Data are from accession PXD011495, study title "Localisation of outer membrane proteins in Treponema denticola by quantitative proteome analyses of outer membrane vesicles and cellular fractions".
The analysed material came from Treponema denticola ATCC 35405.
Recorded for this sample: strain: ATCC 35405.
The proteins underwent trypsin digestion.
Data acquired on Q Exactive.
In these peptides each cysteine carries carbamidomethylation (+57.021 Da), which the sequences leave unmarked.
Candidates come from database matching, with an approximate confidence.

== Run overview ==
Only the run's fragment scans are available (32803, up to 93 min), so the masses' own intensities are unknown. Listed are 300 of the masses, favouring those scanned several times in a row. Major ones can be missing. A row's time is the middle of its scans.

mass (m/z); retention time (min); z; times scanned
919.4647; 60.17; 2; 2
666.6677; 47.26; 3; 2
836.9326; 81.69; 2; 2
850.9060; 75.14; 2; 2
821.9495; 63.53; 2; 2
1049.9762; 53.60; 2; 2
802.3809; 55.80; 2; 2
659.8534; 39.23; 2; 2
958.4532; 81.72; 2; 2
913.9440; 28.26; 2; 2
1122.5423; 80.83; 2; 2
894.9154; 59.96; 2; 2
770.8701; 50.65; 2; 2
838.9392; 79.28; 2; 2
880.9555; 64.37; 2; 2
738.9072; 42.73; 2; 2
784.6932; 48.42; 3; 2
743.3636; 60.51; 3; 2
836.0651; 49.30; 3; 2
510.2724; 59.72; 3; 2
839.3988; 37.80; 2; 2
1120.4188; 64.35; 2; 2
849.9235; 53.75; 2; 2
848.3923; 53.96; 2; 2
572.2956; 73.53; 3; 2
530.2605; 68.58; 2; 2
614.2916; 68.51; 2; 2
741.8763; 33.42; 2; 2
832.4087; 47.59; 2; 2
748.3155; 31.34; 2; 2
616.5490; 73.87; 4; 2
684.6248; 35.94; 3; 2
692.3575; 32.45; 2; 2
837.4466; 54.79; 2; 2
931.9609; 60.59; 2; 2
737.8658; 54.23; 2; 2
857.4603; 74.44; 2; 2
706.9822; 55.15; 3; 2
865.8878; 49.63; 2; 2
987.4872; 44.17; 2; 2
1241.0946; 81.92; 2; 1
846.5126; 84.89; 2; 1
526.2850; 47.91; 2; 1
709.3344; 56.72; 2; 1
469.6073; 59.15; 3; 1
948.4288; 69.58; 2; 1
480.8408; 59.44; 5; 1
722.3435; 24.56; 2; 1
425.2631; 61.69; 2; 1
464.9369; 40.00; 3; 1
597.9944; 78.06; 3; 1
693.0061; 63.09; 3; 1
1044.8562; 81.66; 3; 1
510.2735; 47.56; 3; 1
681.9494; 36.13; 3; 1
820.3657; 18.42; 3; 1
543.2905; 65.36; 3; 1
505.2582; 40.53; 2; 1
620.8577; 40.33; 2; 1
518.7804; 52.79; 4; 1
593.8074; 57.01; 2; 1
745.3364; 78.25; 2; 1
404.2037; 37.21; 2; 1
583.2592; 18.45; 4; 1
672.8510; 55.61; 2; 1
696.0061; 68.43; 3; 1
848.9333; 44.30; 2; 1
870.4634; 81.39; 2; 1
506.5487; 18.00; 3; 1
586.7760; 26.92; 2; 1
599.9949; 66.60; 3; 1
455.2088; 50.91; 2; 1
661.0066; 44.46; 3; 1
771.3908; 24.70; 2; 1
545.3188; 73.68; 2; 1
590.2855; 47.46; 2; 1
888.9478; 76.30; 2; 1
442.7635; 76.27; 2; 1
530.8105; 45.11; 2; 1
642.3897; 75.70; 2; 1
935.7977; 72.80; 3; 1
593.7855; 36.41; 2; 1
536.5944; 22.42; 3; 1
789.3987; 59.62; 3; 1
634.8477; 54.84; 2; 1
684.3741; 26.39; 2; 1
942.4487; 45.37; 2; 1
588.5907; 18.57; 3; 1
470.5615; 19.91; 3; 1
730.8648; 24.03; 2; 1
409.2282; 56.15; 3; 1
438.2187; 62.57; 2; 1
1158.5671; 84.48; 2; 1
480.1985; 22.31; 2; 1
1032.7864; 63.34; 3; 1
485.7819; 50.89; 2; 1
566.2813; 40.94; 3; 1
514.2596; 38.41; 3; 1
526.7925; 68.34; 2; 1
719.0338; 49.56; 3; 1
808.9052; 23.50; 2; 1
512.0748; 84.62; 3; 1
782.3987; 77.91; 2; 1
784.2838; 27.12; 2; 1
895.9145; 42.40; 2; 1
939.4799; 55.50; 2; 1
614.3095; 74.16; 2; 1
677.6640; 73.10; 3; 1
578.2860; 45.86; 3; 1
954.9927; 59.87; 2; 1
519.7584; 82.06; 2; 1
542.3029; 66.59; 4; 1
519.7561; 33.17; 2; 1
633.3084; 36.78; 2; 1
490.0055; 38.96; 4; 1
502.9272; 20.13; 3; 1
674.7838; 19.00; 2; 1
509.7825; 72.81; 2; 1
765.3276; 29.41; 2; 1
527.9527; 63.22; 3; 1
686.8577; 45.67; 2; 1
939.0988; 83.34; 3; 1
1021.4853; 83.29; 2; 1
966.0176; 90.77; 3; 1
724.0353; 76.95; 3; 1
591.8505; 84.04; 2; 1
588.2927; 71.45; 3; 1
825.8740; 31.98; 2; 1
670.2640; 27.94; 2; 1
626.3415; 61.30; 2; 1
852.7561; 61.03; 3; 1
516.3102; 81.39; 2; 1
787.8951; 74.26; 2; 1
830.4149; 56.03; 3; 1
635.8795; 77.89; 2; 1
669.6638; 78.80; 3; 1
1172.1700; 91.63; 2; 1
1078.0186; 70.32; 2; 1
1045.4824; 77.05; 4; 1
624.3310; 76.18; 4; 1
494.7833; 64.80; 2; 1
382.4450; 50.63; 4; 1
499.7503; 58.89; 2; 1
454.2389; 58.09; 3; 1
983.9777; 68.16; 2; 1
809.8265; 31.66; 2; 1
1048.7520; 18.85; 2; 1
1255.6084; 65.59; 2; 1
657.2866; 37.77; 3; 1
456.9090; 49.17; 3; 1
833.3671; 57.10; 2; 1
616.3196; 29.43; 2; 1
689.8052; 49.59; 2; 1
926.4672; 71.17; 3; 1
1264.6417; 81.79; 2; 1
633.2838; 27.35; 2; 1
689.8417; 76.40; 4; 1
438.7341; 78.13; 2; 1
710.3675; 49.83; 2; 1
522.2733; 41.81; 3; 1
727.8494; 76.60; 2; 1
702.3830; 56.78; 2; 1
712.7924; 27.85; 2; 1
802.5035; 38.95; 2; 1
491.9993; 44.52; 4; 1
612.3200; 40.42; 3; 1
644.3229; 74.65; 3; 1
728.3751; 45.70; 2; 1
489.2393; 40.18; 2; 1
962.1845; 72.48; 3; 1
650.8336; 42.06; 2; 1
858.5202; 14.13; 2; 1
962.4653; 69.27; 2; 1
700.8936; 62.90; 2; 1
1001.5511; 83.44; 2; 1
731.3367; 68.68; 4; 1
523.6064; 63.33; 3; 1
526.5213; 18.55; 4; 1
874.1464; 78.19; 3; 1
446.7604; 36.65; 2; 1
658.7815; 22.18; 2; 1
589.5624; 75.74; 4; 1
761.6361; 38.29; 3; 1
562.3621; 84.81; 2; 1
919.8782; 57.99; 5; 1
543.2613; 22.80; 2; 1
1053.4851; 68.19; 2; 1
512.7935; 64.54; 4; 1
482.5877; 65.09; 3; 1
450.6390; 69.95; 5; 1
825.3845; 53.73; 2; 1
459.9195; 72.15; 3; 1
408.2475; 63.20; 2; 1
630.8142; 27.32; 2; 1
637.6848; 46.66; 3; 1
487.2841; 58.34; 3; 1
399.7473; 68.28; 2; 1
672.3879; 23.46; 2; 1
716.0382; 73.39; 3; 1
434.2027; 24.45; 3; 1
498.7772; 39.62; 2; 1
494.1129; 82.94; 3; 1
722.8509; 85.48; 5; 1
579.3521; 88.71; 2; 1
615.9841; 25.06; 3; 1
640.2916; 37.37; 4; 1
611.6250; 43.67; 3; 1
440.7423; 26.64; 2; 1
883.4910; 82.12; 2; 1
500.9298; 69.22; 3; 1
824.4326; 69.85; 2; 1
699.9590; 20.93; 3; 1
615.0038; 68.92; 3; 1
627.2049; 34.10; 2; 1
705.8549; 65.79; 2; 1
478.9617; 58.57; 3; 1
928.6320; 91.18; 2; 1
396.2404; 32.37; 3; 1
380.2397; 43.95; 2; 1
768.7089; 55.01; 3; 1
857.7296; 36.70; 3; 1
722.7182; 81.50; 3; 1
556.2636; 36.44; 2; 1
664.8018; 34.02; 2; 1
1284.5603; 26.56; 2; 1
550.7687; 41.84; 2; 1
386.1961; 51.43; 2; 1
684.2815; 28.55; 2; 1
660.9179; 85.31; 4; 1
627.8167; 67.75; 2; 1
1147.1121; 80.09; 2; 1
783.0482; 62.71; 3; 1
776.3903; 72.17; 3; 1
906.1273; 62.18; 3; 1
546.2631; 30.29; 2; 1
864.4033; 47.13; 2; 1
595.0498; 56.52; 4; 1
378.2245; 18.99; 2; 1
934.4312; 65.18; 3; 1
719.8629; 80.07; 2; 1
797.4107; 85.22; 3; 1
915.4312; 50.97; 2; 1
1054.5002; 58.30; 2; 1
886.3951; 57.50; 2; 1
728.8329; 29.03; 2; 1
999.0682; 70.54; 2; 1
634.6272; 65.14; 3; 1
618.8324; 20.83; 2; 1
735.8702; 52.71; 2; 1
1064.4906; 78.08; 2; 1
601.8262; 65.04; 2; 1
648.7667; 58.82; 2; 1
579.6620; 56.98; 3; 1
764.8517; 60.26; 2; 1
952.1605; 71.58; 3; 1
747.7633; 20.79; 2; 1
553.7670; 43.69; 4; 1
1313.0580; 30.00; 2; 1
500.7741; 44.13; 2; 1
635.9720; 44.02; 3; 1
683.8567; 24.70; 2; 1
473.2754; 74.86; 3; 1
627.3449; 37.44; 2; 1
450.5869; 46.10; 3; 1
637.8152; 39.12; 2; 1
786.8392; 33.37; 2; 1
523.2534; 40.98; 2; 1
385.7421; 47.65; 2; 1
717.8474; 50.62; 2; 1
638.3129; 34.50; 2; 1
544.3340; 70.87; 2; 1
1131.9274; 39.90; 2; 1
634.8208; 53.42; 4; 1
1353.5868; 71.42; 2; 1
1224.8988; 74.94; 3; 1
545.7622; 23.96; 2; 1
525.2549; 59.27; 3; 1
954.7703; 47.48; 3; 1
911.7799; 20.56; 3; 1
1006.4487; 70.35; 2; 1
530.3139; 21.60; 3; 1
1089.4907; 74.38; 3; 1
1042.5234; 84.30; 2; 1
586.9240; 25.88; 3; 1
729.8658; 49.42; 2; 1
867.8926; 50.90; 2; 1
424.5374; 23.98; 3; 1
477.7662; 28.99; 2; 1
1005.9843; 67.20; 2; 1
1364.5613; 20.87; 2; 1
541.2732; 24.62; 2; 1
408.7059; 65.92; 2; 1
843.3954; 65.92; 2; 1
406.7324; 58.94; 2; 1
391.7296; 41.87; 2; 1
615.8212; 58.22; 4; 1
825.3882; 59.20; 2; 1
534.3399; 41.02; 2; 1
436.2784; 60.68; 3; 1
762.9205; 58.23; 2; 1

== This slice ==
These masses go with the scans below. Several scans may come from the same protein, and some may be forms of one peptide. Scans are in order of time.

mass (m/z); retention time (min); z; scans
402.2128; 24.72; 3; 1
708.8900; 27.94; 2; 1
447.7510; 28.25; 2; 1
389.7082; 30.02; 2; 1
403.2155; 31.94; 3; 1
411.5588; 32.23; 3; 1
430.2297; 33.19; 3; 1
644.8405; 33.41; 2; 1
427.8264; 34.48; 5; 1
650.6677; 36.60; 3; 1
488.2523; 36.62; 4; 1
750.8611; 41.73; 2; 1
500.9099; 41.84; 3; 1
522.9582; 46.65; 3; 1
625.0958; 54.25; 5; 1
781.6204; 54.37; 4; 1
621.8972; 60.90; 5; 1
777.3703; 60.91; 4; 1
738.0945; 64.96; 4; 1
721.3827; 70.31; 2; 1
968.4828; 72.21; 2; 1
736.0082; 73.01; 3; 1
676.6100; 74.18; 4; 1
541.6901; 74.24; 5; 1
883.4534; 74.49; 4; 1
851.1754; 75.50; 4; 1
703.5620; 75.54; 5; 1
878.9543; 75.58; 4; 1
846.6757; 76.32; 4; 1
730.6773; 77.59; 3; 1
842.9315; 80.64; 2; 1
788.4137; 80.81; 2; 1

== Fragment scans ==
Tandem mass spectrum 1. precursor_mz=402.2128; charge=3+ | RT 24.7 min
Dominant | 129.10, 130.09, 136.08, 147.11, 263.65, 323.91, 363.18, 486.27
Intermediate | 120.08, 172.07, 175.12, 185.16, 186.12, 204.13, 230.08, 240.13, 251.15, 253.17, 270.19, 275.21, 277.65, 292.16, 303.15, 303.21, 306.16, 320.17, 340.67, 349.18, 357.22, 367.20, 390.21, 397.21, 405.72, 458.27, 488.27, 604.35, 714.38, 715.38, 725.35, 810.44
Shortlist:
* YRPHGNIYGK	near certain
Peaks accounted for: y1-H2O at 129.10, y1-NH3 at 130.09, immonium Y at 136.08, y1 at 147.11, y2-H2O at 186.12, y2 at 204.13, b4²⁺ at 277.65, b2-NH3 at 303.15, b5²⁺ at 306.16, b2 at 320.17, b6²⁺ at 363.18, y3 at 367.20, b6 at 725.35

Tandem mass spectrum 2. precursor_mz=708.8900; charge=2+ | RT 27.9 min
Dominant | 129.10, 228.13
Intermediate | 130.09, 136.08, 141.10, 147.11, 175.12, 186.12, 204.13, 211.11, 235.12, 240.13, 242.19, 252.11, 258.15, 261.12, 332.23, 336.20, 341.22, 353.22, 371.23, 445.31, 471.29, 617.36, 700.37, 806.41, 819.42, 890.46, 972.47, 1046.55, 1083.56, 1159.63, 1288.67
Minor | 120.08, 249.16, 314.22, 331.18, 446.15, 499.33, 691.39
Shortlist:
* KELGVASDGDLKGK	near certain
Peaks accounted for: y1-H2O at 129.10, y1-NH3 at 130.09, y1 at 147.11, y2-H2O at 186.12, y2 at 204.13, int. GVA at 228.13, b2-H2O at 240.13, int. LK at 242.19, b2 at 258.15, y3-H2O at 314.22, y3 at 332.23, int. LGVA at 341.22, b3-H2O at 353.22, b3 at 371.23, y4 at 445.31, y6 at 617.36, y8 at 819.42, y9 at 890.46, b10 at 972.47, y11 at 1046.55, y12 at 1159.63, y13 at 1288.67

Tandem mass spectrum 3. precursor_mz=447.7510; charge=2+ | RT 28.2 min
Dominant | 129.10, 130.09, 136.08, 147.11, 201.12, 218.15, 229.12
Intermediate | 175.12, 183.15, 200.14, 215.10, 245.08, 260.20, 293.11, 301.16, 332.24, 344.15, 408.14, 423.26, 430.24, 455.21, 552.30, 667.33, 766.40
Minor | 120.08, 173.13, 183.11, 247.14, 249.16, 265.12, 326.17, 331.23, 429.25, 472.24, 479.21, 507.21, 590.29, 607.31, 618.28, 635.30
Shortlist:
* KVDEYLK	near certain
Peaks accounted for: y1-H2O at 129.10, y1-NH3 at 130.09, immonium Y at 136.08, y1 at 147.11, y2 at 260.20, b3-NH3 at 326.17, int. VDE at 344.15, int. DEY at 408.14, y3 at 423.26, b4-NH3 at 455.21, b4 at 472.24, int. VDEY at 507.21, y4 at 552.30, a5 at 607.31, b5-NH3 at 618.28, b5 at 635.30, y5 at 667.33, y6 at 766.40

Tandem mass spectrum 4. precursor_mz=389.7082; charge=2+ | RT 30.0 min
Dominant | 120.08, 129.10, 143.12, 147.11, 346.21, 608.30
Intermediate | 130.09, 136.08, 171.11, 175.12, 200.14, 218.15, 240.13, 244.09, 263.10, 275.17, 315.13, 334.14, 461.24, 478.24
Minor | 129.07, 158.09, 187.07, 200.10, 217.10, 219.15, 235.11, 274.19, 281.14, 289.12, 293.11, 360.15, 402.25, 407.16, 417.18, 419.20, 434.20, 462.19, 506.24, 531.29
Shortlist:
* AVFDAGAK	near certain
Peaks accounted for: immonium F at 120.08, int. AG at 129.07, y1-H2O at 129.10, y1-NH3 at 130.09, a2 at 143.12, y1 at 147.11, b2 at 171.11, int. DA at 187.07, int. AGA at 200.10, y2-H2O at 200.14, y2 at 218.15, int. FD-CO at 235.11, int. DAG at 244.09, int. FD at 263.10, y3 at 275.17, int. DAGA at 315.13, int. FDA at 334.14, y4 at 346.21, y5 at 461.24, y6 at 608.30

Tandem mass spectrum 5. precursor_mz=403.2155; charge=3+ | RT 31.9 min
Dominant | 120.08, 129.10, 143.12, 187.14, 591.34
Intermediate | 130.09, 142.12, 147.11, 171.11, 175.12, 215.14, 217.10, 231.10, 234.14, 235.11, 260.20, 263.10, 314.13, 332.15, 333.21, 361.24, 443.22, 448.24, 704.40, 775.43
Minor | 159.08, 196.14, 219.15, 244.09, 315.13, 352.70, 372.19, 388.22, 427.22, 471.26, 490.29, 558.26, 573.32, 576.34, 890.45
Compared with scan 4, the neutral mass is about 429.22 Da heavier. The peaks in common include that scan's b2 and y1. Moved by the same mass: that scan's y3 to 704.40 (y7 here), y4 to 775.43 (y8 here), y5 to 890.45 (y9 here).
Shortlist:
* AVFDAGAKDVSK	near certain
Peaks accounted for: immonium F at 120.08, y1-H2O at 129.10, y1-NH3 at 130.09, a2 at 143.12, y1 at 147.11, b2 at 171.11, y2 at 234.14, int. DAG at 244.09, int. DAGA at 315.13, y3 at 333.21, y7²⁺ at 352.70, b8-NH3²⁺ at 372.19, y8²⁺ at 388.22, y4 at 448.24, y5 at 576.34, y7 at 704.40, y8 at 775.43, y9 at 890.45

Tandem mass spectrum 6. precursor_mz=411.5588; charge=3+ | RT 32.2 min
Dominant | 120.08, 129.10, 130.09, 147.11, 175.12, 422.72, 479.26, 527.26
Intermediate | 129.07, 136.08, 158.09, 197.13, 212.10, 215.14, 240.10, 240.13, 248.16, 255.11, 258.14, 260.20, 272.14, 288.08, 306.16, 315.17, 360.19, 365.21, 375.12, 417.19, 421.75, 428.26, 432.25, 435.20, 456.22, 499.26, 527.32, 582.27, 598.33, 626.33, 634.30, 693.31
Shortlist:
* KELGVASDGDLK isolated at M+1	near certain
Peaks accounted for: y1-H2O at 129.10, y1-NH3 at 130.09, y1 at 147.11, b2-H2O at 240.13, b2 at 258.14, y2 at 260.20, b4 at 428.26, y4 at 432.25, b5 at 527.32, y6 at 634.30

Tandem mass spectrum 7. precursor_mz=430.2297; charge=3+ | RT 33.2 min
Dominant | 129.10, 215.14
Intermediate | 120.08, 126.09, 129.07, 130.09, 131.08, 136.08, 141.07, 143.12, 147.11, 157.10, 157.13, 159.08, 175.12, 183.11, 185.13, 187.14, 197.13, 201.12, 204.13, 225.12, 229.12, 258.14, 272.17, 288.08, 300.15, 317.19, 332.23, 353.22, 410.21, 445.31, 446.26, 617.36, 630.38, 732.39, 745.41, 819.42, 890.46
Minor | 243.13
Compared with scan 2, this peptide measures about 128.10 Da lighter. Shared peaks include scan 2's y1, y2, y3, y4, y6, y8 and y9. Shifted by that mass: that scan's b3 to 243.13 (b2 here).
Shortlist:
* ELGVASDGDLKGK	near certain
Peaks accounted for: y1-H2O at 129.10, y1-NH3 at 130.09, y1 at 147.11, y2 at 204.13, a2 at 215.14, b2-H2O at 225.12, b2 at 243.13, int. VAS at 258.14, int. DGD at 288.08, b3 at 300.15, y3 at 332.23, y8²⁺ at 410.21, y4 at 445.31, y6 at 617.36, y7 at 732.39, y8 at 819.42, y9 at 890.46

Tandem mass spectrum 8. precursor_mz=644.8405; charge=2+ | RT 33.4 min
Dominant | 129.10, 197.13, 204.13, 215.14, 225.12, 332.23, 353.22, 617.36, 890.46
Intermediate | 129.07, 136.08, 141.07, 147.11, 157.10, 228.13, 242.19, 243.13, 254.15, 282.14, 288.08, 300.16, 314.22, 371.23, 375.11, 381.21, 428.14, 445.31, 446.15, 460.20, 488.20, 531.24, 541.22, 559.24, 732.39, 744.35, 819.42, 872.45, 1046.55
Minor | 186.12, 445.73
The same neutral mass as scan 7, in a different charge state and at about the same time. Shared peaks include that scan's y1, y2, y3, y4, y6, y7, y8 and y9.
Shortlist:
* ELGVASDGDLKGK	near certain
Peaks accounted for: y1-H2O at 129.10, y1 at 147.11, int. GV at 157.10, y2-H2O at 186.12, y2 at 204.13, a2 at 215.14, b2-H2O at 225.12, int. GVA at 228.13, int. LK at 242.19, b2 at 243.13, b3-H2O at 282.14, int. DGD at 288.08, b3 at 300.16, y3-H2O at 314.22, y3 at 332.23, int. SDGD at 375.11, b4-H2O at 381.21, y4 at 445.31, y9²⁺ at 445.73, y6 at 617.36, y7 at 732.39, y8 at 819.42, y9-H2O at 872.45, y9 at 890.46, y11 at 1046.55

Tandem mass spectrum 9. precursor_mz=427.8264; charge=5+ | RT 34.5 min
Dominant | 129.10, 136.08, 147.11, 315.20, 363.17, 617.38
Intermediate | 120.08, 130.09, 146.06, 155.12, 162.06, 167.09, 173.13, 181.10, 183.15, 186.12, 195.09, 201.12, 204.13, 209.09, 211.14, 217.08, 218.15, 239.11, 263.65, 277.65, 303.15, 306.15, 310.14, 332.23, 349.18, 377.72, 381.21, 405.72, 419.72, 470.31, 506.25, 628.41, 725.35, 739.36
Against scan 1, this peptide measures about 930.48 Da heavier. Recurring here: that scan's b4²⁺, b5²⁺, b6, b6²⁺, y1 and y2.
Shortlist:
* YRPHGNIYGKPIDEYKGK	very likely
Peaks accounted for: y1-H2O at 129.10, y1-NH3 at 130.09, immonium Y at 136.08, y1 at 147.11, y2-H2O at 186.12, y2 at 204.13, b4²⁺ at 277.65, b2-NH3 at 303.15, b5²⁺ at 306.15, y3-NH3 at 315.20, y3 at 332.23, b6²⁺ at 363.17, b7²⁺ at 419.72, b6 at 725.35, y6 at 739.36

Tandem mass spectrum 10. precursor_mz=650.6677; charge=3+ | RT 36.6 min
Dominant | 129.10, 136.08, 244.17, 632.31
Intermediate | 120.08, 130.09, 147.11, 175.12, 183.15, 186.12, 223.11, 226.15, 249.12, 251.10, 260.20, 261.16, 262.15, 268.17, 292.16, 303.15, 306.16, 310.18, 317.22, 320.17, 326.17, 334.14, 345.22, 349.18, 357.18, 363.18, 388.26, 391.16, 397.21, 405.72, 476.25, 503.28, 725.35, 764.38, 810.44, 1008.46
Compared with scan 9, the neutral mass is about 185.11 Da lighter. The peaks in common include that scan's b5²⁺, b6, b6²⁺ and y1.
Shortlist:
* YRPHGNIYGKPIDEYK	very likely
Peaks accounted for: y1-H2O at 129.10, y1-NH3 at 130.09, immonium Y at 136.08, y1 at 147.11, y2-H2O at 292.16, b2-NH3 at 303.15, b5²⁺ at 306.16, y2 at 310.18, b2 at 320.17, int. PID at 326.17, b6²⁺ at 363.18, b6 at 725.35, y6 at 764.38

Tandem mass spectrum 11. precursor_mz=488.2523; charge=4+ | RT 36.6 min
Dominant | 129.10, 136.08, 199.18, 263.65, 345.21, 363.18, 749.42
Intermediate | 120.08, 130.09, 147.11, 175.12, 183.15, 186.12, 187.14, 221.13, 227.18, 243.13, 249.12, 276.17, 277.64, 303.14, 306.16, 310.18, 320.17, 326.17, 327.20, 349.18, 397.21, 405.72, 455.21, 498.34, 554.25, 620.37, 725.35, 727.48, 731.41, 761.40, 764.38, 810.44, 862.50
Same neutral mass as scan 10, in a different charge state and at about the same time. The peaks in common include that scan's b2, b5²⁺, b6, b6²⁺, y1, y2 and y6.
Shortlist:
* YRPHGNIYGKPIDEYK	near certain
Peaks accounted for: y1-H2O at 129.10, y1-NH3 at 130.09, immonium Y at 136.08, y1 at 147.11, b4²⁺ at 277.64, b2-NH3 at 303.14, b5²⁺ at 306.16, y2 at 310.18, b2 at 320.17, int. PID at 326.17, b6²⁺ at 363.18, int. PIDE at 455.21, b6 at 725.35, y6 at 764.38

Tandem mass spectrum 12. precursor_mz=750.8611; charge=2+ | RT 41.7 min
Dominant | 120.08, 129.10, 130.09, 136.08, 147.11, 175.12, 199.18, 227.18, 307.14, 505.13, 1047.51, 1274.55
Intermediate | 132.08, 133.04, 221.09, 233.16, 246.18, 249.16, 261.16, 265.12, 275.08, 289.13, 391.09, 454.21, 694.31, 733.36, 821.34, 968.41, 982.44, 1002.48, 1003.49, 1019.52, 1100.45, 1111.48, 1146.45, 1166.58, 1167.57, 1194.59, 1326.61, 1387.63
Shortlist:
* LLYENREEFCK	near certain
Peaks accounted for: immonium F at 120.08, y1-H2O at 129.10, y1-NH3 at 130.09, immonium C(cam) at 133.04, immonium Y at 136.08, y1 at 147.11, a2 at 199.18, b2 at 227.18, y2-H2O at 289.13, y2 at 307.14, y3 at 454.21, y10²⁺ at 694.31, y7 at 982.44, a8 at 1019.52, b8 at 1047.51, y8 at 1111.48, a9 at 1166.58, b9 at 1194.59, y9 at 1274.55, y10 at 1387.63

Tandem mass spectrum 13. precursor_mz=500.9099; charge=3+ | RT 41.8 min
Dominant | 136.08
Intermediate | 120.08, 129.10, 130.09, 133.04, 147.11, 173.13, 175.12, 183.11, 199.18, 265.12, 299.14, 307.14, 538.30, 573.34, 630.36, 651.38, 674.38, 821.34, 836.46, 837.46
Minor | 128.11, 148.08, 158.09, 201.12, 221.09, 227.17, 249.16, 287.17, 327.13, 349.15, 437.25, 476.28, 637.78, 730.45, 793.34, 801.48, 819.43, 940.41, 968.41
Same neutral mass as scan 12, in a different charge state and at about the same time. The peaks in common include that scan's b2, y1 and y2.
Shortlist:
* LLYENREEFCK	very likely
Peaks accounted for: immonium F at 120.08, y1-H2O at 129.10, y1-NH3 at 130.09, immonium C(cam) at 133.04, immonium Y at 136.08, y1 at 147.11, a2 at 199.18, b2 at 227.17, y2 at 307.14, y9²⁺ at 637.78

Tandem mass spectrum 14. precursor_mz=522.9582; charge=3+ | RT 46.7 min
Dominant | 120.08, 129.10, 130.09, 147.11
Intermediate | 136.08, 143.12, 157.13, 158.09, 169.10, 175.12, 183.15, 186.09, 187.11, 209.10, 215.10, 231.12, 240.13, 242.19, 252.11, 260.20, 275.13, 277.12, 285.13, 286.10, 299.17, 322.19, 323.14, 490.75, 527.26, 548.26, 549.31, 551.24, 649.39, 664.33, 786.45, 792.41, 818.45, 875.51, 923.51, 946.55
Shortlist:
* VDSTLKHHFELIK	near certain
Peaks accounted for: immonium F at 120.08, y1-H2O at 129.10, y1-NH3 at 130.09, y1 at 147.11, a2 at 187.11, b2 at 215.10, y2-H2O at 242.19, y2 at 260.20, int. HFEL at 527.26, int. HHFE at 551.24, y5 at 649.39, y6 at 786.45, y7 at 923.51

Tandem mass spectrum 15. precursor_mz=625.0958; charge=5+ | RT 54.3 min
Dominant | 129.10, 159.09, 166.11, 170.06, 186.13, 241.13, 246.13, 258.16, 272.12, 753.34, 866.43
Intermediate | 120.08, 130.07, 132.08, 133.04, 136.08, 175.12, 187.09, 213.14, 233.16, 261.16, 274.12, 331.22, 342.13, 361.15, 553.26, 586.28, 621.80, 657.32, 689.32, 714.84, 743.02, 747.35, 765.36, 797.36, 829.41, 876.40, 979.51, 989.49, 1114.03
Shortlist:
* WVCLSGKPEDLDKTDAAAM(ox)SCINPDRR	toss-up
Peaks accounted for: immonium C(cam) at 133.04, immonium W at 159.09, y2²⁺ at 166.11, y1 at 175.12, a2 at 258.16, y2 at 331.22, int. PED at 342.13, int. CLS at 361.15, y12-CH4SO²⁺ at 657.32, y12²⁺ at 689.32, y14-CH4SO²⁺ at 765.36, y14²⁺ at 797.36

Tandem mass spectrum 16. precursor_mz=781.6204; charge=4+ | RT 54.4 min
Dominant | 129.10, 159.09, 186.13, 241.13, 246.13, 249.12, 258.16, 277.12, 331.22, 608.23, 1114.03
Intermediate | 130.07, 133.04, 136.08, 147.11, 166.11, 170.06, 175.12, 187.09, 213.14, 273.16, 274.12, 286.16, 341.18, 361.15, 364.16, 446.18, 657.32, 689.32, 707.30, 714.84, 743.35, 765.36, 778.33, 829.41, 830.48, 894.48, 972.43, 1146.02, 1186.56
Shortlist:
* WVCLSGKPEDLDKTDAAAM(ox)SCINPDRR isolated at M+2	toss-up
Peaks accounted for: immonium C(cam) at 133.04, immonium W at 159.09, y2²⁺ at 166.11, y1 at 175.12, a2 at 258.16, int. SGK at 273.16, b2 at 286.16, y2 at 331.22, int. CLS at 361.15, b3 at 446.18, y12-CH4SO²⁺ at 657.32, y12²⁺ at 689.32, y20-CH4SO²⁺ at 1114.03, y20²⁺ at 1146.02

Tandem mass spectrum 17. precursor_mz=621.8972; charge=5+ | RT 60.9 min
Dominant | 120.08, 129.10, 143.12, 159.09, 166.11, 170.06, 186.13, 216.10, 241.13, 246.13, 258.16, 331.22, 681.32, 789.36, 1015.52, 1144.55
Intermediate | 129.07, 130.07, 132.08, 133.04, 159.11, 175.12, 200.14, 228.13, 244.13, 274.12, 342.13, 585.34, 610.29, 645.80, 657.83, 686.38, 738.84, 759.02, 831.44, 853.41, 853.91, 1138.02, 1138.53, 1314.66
Shortlist:
* WVCLSGKPEDLDKTDAAAMSCINPDRR	very likely
Peaks accounted for: immonium C(cam) at 133.04, immonium W at 159.09, y2²⁺ at 166.11, y1 at 175.12, a2 at 258.16, int. AAM at 274.12, y2 at 331.22, int. PED at 342.13, y10²⁺ at 610.29, y11²⁺ at 645.80, y12²⁺ at 681.32, y13²⁺ at 738.84, y20³⁺ at 759.02, y14²⁺ at 789.36, y15²⁺ at 853.41, y15²⁺ iso1 at 853.91, y20²⁺ at 1138.02, y20²⁺ iso1 at 1138.53

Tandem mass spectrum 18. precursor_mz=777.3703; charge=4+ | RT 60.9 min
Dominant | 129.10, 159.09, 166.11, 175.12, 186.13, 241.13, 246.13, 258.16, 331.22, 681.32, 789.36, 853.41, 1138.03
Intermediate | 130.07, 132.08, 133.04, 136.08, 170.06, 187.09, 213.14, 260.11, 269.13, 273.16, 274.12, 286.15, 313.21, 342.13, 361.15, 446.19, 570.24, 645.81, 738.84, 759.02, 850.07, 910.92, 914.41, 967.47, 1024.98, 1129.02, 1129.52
Shortlist:
* WVCLSGKPEDLDKTDAAAMSCINPDRR isolated at M+1	near certain
Peaks accounted for: immonium C(cam) at 133.04, immonium W at 159.09, y2²⁺ at 166.11, y1 at 175.12, int. GK at 186.13, int. CL-CO at 246.13, a2 at 258.16, int. VC at 260.11, int. SGK at 273.16, int. CL at 274.12, b2 at 286.15, y2-H2O at 313.21, y2 at 331.22, int. PED at 342.13, int. CLS at 361.15, b3 at 446.19, int. PEDLD at 570.24, y11²⁺ at 645.81, y12²⁺ at 681.32, y13²⁺ at 738.84, y20³⁺ at 759.02, y14²⁺ at 789.36, y15²⁺ at 853.41, y16²⁺ at 910.92, y17²⁺ at 967.47, y18²⁺ at 1024.98, y20-H2O²⁺ at 1129.02, y20-NH3²⁺ at 1129.52, y20²⁺ at 1138.03

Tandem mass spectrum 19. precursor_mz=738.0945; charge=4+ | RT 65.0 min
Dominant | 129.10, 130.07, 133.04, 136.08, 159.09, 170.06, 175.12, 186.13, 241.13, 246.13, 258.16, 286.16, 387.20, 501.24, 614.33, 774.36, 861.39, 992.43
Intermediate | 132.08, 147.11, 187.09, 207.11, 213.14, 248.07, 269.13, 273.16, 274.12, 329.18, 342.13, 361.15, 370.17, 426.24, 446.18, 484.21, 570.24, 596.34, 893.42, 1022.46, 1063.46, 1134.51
Shortlist:
* WVCLSGKPEDLDKTDAAAMSCINPDR	very likely
Peaks accounted for: immonium C(cam) at 133.04, immonium W at 159.09, y1 at 175.12, int. CL-CO at 246.13, int. SC at 248.07, a2 at 258.16, int. SGK at 273.16, int. CL at 274.12, b2 at 286.16, int. PED at 342.13, int. CLS at 361.15, y3-NH3 at 370.17, y3 at 387.20, b3 at 446.18, y4-NH3 at 484.21, y4 at 501.24, int. PEDLD at 570.24, y5 at 614.33, y6 at 774.36, y7 at 861.39, y8 at 992.43, y9 at 1063.46, y10 at 1134.51

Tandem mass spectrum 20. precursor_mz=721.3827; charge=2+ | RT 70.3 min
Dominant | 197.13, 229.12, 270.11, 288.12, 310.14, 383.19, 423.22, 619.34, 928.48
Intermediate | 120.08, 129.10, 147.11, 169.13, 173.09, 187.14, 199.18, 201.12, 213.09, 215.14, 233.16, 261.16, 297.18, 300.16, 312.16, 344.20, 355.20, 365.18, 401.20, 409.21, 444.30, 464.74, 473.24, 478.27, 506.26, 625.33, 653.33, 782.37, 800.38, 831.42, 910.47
Shortlist:
* LDATLPPDPVFEK	near certain
Peaks accounted for: immonium F at 120.08, y1-H2O at 129.10, y1 at 147.11, int. PV-CO at 169.13, int. AT at 173.09, int. TL-CO at 187.14, int. PV at 197.13, a2 at 201.12, int. PD at 213.09, int. TL at 215.14, b2 at 229.12, int. DAT-H2O at 270.11, int. DAT at 288.12, b3 at 300.16, int. PPD at 310.14, int. DPV at 312.16, int. PVF at 344.20, b4-H2O at 383.19, b4 at 401.20, int. PDPV at 409.21, y3 at 423.22, y8²⁺ at 464.74, int. PVFE at 473.24, int. PPDPV at 506.26, y5 at 619.34, int. PPDPVF at 653.33, y7 at 831.42, y8-H2O at 910.47, y8 at 928.48

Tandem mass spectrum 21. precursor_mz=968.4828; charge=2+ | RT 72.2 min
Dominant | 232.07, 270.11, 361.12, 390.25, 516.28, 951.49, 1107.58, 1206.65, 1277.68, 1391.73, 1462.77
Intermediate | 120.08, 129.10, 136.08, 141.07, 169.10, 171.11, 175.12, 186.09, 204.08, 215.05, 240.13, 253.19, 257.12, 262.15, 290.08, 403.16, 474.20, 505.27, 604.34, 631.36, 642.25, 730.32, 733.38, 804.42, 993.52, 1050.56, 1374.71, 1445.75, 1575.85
Shortlist:
* ACEIANAVGVFAEVDKSR	near certain
Peaks accounted for: immonium F at 120.08, int. AV at 171.11, y1 at 175.12, int. AN at 186.09, a2 at 204.08, b2 at 232.07, int. ANA at 257.12, y2 at 262.15, int. CE at 290.08, b3 at 361.12, y3 at 390.25, int. CEI at 403.16, b4 at 474.20, y4 at 505.27, y5 at 604.34, b6-NH3 at 642.25, b7 at 730.32, y6 at 733.38, y7 at 804.42, y8 at 951.49, y9 at 1050.56, y10 at 1107.58, y11 at 1206.65, y12 at 1277.68, y13-NH3 at 1374.71, y13 at 1391.73, y14-NH3 at 1445.75, y14 at 1462.77, y15 at 1575.85

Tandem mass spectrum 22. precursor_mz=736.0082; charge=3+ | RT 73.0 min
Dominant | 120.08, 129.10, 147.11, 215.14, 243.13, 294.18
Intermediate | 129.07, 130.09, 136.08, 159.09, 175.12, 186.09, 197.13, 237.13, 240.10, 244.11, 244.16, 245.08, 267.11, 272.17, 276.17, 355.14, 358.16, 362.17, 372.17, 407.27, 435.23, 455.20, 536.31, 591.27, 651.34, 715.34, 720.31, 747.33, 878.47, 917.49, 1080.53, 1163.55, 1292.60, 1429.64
Shortlist:
* LEQGWVHEM(ox)SDNLDEIFK	near certain
Peaks accounted for: immonium F at 120.08, y1-H2O at 129.10, y1-NH3 at 130.09, y1 at 147.11, immonium W at 159.09, int. QG at 186.09, a2 at 215.14, int. VH at 237.13, b2 at 243.13, int. GW at 244.11, int. DE at 245.08, int. HE at 267.11, y2-H2O at 276.17, y2 at 294.18, int. LDE at 358.16, int. QGW at 372.17, y3 at 407.27, y4 at 536.31, y5 at 651.34, y12-CH4SO²⁺ at 715.34, y12²⁺ at 747.33, y7 at 878.47, y9 at 1080.53, y10-CH4SO at 1163.55, y11-CH4SO at 1292.60

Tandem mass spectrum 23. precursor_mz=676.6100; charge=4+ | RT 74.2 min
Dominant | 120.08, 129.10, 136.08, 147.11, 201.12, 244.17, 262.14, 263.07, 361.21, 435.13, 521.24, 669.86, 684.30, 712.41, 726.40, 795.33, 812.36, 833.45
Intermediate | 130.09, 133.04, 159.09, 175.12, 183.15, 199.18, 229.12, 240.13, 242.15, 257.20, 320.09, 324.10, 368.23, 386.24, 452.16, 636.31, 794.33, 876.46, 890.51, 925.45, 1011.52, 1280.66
Shortlist:
* KKEPISIAYHGNIVDLLQYCVDK	near certain
Peaks accounted for: b2²⁺ at 129.10, y1-NH3 at 130.09, immonium C(cam) at 133.04, immonium Y at 136.08, y1 at 147.11, int. IS at 201.12, int. DL at 229.12, b4²⁺ at 242.15, b2 at 257.20, y2 at 262.14, int. YC at 324.10, y3 at 361.21, b3-H2O at 368.23, b3 at 386.24, int. QYC at 452.16, y4 at 521.24, b12²⁺ at 669.86, y5 at 684.30, b13²⁺ at 726.40, y6-NH3 at 795.33, y6 at 812.36, b15²⁺ at 833.45, y7 at 925.45

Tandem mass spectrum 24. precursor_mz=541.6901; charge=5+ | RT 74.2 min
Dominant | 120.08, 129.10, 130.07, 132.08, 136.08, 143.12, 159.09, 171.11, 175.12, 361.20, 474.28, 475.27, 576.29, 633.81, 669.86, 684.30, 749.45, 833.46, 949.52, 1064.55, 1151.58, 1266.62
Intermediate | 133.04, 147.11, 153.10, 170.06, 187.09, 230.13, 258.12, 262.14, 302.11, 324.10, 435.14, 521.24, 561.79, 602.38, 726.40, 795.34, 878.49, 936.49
Shortlist:
* KKEPISIAYHGNIVDLLQYCVDK isolated at M+1	very likely
Peaks accounted for: b2²⁺ at 129.10, immonium C(cam) at 133.04, immonium Y at 136.08, y1 at 147.11, y2 at 262.14, y4 at 521.24, b12²⁺ at 669.86, y5 at 684.30, b13²⁺ at 726.40, y6-NH3 at 795.34, b15²⁺ at 833.46

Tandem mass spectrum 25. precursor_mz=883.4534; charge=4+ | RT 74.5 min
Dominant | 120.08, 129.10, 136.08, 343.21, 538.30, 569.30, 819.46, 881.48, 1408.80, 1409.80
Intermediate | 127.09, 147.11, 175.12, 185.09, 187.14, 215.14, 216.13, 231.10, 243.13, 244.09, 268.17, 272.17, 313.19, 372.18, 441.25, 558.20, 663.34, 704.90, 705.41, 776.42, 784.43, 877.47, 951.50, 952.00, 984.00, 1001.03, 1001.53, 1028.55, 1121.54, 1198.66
Shortlist:
* KYLEELTEDQTLVM(ox)ESGHPLGLFPSKPEAPR isolated at M+3	very likely
Peaks accounted for: immonium F at 120.08, immonium Y at 136.08, y1 at 175.12, int. PS at 185.09, int. LT-CO at 187.14, int. LT at 215.14, int. SK at 216.13, int. TE at 231.10, int. LE at 243.13, int. DQ at 244.09, int. PLG at 268.17, y2 at 272.17, int. PSK at 313.19, y3 at 343.21, int. LEE at 372.18, y8²⁺ at 441.25, y5 at 569.30, b5 at 663.34, y13²⁺ at 704.90, y13²⁺ iso1 at 705.41, b6 at 776.42, y7 at 784.43, b7 at 877.47, y8 at 881.48, y9 at 1028.55, b9 at 1121.54, y11 at 1198.66, y13 at 1408.80, y13 iso1 at 1409.80

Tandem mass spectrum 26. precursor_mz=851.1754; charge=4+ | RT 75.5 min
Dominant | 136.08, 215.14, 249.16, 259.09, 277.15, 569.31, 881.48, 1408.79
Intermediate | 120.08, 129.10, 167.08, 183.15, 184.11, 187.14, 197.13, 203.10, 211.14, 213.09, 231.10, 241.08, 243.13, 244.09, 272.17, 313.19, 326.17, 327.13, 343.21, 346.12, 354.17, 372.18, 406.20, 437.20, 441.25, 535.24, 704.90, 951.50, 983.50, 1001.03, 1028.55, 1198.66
Shortlist:
* YLEELTEDQTLVM(ox)ESGHPLGLFPSKPEAPR isolated at M+2	very likely
Peaks accounted for: immonium F at 120.08, immonium Y at 136.08, int. PL-CO at 183.15, int. LT-CO at 187.14, int. LT-H2O at 197.13, int. TE-CO at 203.10, int. PL at 211.14, int. TE-H2O at 213.09, int. LT at 215.14, int. TE at 231.10, int. EE-H2O at 241.08, int. LE at 243.13, int. DQ at 244.09, a2 at 249.16, int. EE at 259.09, y2 at 272.17, b2 at 277.15, int. PSK at 313.19, y3 at 343.21, int. TED at 346.12, int. LEE-H2O at 354.17, int. LEE at 372.18, b3 at 406.20, y8²⁺ at 441.25, b4 at 535.24, y5 at 569.31, y13²⁺ at 704.90, y8 at 881.48, y18-CH4SO²⁺ at 951.50, y18²⁺ at 983.50, y9 at 1028.55, y11 at 1198.66, y13 at 1408.79

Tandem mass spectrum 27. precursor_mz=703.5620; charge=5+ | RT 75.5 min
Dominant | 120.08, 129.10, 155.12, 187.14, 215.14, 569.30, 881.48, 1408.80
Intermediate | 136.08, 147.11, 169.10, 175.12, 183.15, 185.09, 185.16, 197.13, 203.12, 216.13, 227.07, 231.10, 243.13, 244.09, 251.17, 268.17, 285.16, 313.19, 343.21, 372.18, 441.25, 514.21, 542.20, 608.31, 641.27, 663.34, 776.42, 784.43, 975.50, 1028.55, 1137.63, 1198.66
Shortlist:
* KYLEELTEDQTLVMESGHPLGLFPSKPEAPR isolated at M+2	very likely
Peaks accounted for: immonium F at 120.08, immonium Y at 136.08, int. AP at 169.10, y1 at 175.12, int. PS at 185.09, int. LT-CO at 187.14, int. LT-H2O at 197.13, int. LT at 215.14, int. SK at 216.13, int. TE at 231.10, int. LE at 243.13, int. DQ at 244.09, int. PLG at 268.17, y5²⁺ at 285.16, int. PSK at 313.19, y3 at 343.21, int. LEE at 372.18, y8²⁺ at 441.25, y5 at 569.30, b5 at 663.34, b6 at 776.42, y7 at 784.43, y8 at 881.48, y18²⁺ at 975.50, y9 at 1028.55, y11 at 1198.66, y13 at 1408.80

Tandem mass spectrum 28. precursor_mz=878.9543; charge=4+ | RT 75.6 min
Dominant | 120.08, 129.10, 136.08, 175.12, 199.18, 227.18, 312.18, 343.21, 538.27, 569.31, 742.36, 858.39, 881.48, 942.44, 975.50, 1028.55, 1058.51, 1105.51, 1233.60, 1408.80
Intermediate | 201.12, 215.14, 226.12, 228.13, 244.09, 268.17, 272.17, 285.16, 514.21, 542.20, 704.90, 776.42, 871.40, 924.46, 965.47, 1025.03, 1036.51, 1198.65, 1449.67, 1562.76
Shortlist:
* KYLEELTEDQTLVMESGHPLGLFPSKPEAPR isolated at M+1	very likely
Peaks accounted for: immonium F at 120.08, immonium Y at 136.08, y1 at 175.12, int. LT at 215.14, int. DQ at 244.09, int. PLG at 268.17, y2 at 272.17, y5²⁺ at 285.16, y3 at 343.21, y5 at 569.31, y13²⁺ at 704.90, b6 at 776.42, y8 at 881.48, y18²⁺ at 975.50, y19²⁺ at 1025.03, y9 at 1028.55, y28³⁺ at 1036.51, y11 at 1198.65, b22-H2O²⁺ at 1233.60, y13 at 1408.80

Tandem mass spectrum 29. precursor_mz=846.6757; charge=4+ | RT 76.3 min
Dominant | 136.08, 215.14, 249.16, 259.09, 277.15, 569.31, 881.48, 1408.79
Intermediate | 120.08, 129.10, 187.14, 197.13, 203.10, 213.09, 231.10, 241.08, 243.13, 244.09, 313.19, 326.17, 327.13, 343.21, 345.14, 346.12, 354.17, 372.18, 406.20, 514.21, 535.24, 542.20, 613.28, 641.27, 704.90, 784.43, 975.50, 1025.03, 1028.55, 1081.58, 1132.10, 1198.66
Shortlist:
* YLEELTEDQTLVMESGHPLGLFPSKPEAPR	very likely
Peaks accounted for: immonium F at 120.08, immonium Y at 136.08, int. LT-CO at 187.14, int. LT-H2O at 197.13, int. TE-CO at 203.10, int. TE-H2O at 213.09, int. LT at 215.14, int. TE at 231.10, int. EE-H2O at 241.08, int. LE at 243.13, int. DQ at 244.09, a2 at 249.16, int. EE at 259.09, b2 at 277.15, int. PSK at 313.19, int. DQT-H2O at 327.13, y3 at 343.21, int. DQT at 345.14, int. TED at 346.12, int. LEE-H2O at 354.17, int. LEE at 372.18, b3 at 406.20, b4 at 535.24, y5 at 569.31, y13²⁺ at 704.90, y7 at 784.43, y8 at 881.48, y18²⁺ at 975.50, y19²⁺ at 1025.03, y9 at 1028.55, y20²⁺ at 1081.58, y21²⁺ at 1132.10, y11 at 1198.66, y13 at 1408.79

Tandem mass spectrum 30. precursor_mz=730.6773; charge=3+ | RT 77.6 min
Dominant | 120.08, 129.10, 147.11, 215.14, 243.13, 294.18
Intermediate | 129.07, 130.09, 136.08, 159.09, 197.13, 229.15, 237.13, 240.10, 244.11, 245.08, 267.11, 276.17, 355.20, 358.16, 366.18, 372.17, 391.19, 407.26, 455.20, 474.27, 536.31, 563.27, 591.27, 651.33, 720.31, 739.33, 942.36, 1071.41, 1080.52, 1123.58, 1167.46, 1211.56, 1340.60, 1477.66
Against scan 22, this peptide measures about 15.99 Da lighter. Recurring here: scan 22's b2, y1, y2, y3, y4, y5 and y9. Shifted by that mass, divided by the ion's charge: that scan's y12²⁺ to 739.33.
Shortlist:
* LEQGWVHEMSDNLDEIFK	near certain
Peaks accounted for: immonium F at 120.08, y1-H2O at 129.10, y1-NH3 at 130.09, y1 at 147.11, immonium W at 159.09, a2 at 215.14, int. VH at 237.13, b2 at 243.13, int. GW at 244.11, int. DE at 245.08, int. HE at 267.11, y2-H2O at 276.17, y2 at 294.18, int. LDE at 358.16, int. VHE at 366.18, int. QGW at 372.17, y3 at 407.26, y4 at 536.31, y5 at 651.33, y12²⁺ at 739.33, y9 at 1080.52, y10 at 1211.56, y11 at 1340.60, y12 at 1477.66

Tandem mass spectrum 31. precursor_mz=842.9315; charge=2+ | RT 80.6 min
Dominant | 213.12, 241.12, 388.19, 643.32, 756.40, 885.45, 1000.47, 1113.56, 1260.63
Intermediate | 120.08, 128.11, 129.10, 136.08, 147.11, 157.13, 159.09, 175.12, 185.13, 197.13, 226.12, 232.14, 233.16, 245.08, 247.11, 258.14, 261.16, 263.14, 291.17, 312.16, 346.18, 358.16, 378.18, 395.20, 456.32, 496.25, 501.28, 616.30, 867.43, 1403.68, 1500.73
Shortlist:
* LAPE(me)FLDELFTYGR	very likely
Peaks accounted for: immonium F at 120.08, immonium Y at 136.08, a2 at 157.13, y1 at 175.12, b2 at 185.13, int. PE(me)-CO at 213.12, y2 at 232.14, int. FL-CO at 233.16, int. PE(me) at 241.12, int. DE at 245.08, int. FL at 261.16, int. APE(me) at 312.16, int. LDE at 358.16, y3-NH3 at 378.18, int. PE(me)F at 388.19, y3 at 395.20, y4 at 496.25, int. PE(me)FLD at 616.30, y5 at 643.32, y6 at 756.40, y7-H2O at 867.43, y7 at 885.45, y8 at 1000.47, y9 at 1113.56, y10 at 1260.63, y11 at 1403.68, y12 at 1500.73

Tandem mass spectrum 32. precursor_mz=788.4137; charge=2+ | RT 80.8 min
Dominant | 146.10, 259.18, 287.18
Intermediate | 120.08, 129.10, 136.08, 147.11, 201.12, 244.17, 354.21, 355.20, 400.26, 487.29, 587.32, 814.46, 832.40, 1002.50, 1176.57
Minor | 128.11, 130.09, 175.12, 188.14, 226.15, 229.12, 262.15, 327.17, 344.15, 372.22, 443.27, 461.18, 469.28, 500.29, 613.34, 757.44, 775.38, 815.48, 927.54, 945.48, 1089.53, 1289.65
Shortlist:
* (+26)-LFISSGLGGMSGAQPK	very likely
Peaks accounted for: immonium F at 120.08, y1-H2O at 129.10, y1-NH3 at 130.09, y1 at 147.11, int. IS at 201.12, y2-H2O at 226.15, y2 at 244.17, a2 at 259.18, b2 at 287.18, int. SGAQ at 344.15, y3-H2O at 354.21, y3-NH3 at 355.20, y3 at 372.22, b3 at 400.26, y4 at 443.27, b4-H2O at 469.28, b4 at 487.29, y5 at 500.29, y6 at 587.32, y8 at 775.38, y9 at 832.40, y10 at 945.48, y11 at 1002.50, y12 at 1089.53, y13 at 1176.57, y14 at 1289.65

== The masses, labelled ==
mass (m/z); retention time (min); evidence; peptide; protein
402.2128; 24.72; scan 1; YRPHGNIYGK; hutU
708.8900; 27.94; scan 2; KELGVASDGDLKGK; hutU
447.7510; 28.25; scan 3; KVDEYLK; hutU
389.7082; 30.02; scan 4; AVFDAGAK; hutU
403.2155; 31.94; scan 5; AVFDAGAKDVSK; hutU
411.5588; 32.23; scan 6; KELGVASDGDLK isolated at M+1; hutU
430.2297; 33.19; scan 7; ELGVASDGDLKGK; hutU
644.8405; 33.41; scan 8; ELGVASDGDLKGK; hutU
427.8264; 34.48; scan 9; YRPHGNIYGKPIDEYKGK; hutU
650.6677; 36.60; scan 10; YRPHGNIYGKPIDEYK; hutU
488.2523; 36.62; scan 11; YRPHGNIYGKPIDEYK; hutU
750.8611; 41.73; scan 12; LLYENREEFCK; hutU
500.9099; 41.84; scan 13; LLYENREEFCK; hutU
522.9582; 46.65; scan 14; VDSTLKHHFELIK; hutU
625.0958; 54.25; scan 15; WVCLSGKPEDLDKTDAAAM(ox)SCINPDRR (uncertain); hutU, if the peptide is right
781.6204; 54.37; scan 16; WVCLSGKPEDLDKTDAAAM(ox)SCINPDRR isolated at M+2 (uncertain); hutU, if the peptide is right
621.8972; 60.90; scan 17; WVCLSGKPEDLDKTDAAAMSCINPDRR; hutU
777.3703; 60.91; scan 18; WVCLSGKPEDLDKTDAAAMSCINPDRR isolated at M+1; hutU
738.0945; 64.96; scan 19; WVCLSGKPEDLDKTDAAAMSCINPDR; hutU
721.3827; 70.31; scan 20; LDATLPPDPVFEK; hutU
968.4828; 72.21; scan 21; ACEIANAVGVFAEVDKSR; hutU
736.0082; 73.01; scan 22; LEQGWVHEM(ox)SDNLDEIFK; hutU
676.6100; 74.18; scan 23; KKEPISIAYHGNIVDLLQYCVDK; hutU
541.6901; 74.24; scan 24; KKEPISIAYHGNIVDLLQYCVDK isolated at M+1; hutU
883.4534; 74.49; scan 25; KYLEELTEDQTLVM(ox)ESGHPLGLFPSKPEAPR isolated at M+3; hutU
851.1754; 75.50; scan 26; YLEELTEDQTLVM(ox)ESGHPLGLFPSKPEAPR isolated at M+2; hutU
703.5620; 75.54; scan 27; KYLEELTEDQTLVMESGHPLGLFPSKPEAPR isolated at M+2; hutU
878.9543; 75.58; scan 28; KYLEELTEDQTLVMESGHPLGLFPSKPEAPR isolated at M+1; hutU
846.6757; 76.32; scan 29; YLEELTEDQTLVMESGHPLGLFPSKPEAPR; hutU
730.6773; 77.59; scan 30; LEQGWVHEMSDNLDEIFK; hutU
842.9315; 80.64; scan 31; LAPE(me)FLDELFTYGR; hutU
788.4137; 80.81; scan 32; (+26)-LFISSGLGGMSGAQPK; hutU

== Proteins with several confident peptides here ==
- Scans 1, 2, 3, 4, 5, 6, 7, 8, 9, 10, 11, 12, 13, 14, 17, 18, 19, 20, 21, 22, 23, 24, 25, 26, 27, 28, 29, 30, 31 and 32: 21 peptides of Urocanate hydratase (hutU, Q73JG9). These scans cover residues 15-27, 63-76, 82-99, 146-176, 235-282, 287-334, 368-378, 380-392, 411-422 and 455-481 of its 674 residues. Scans 15 and 16 may belong here too.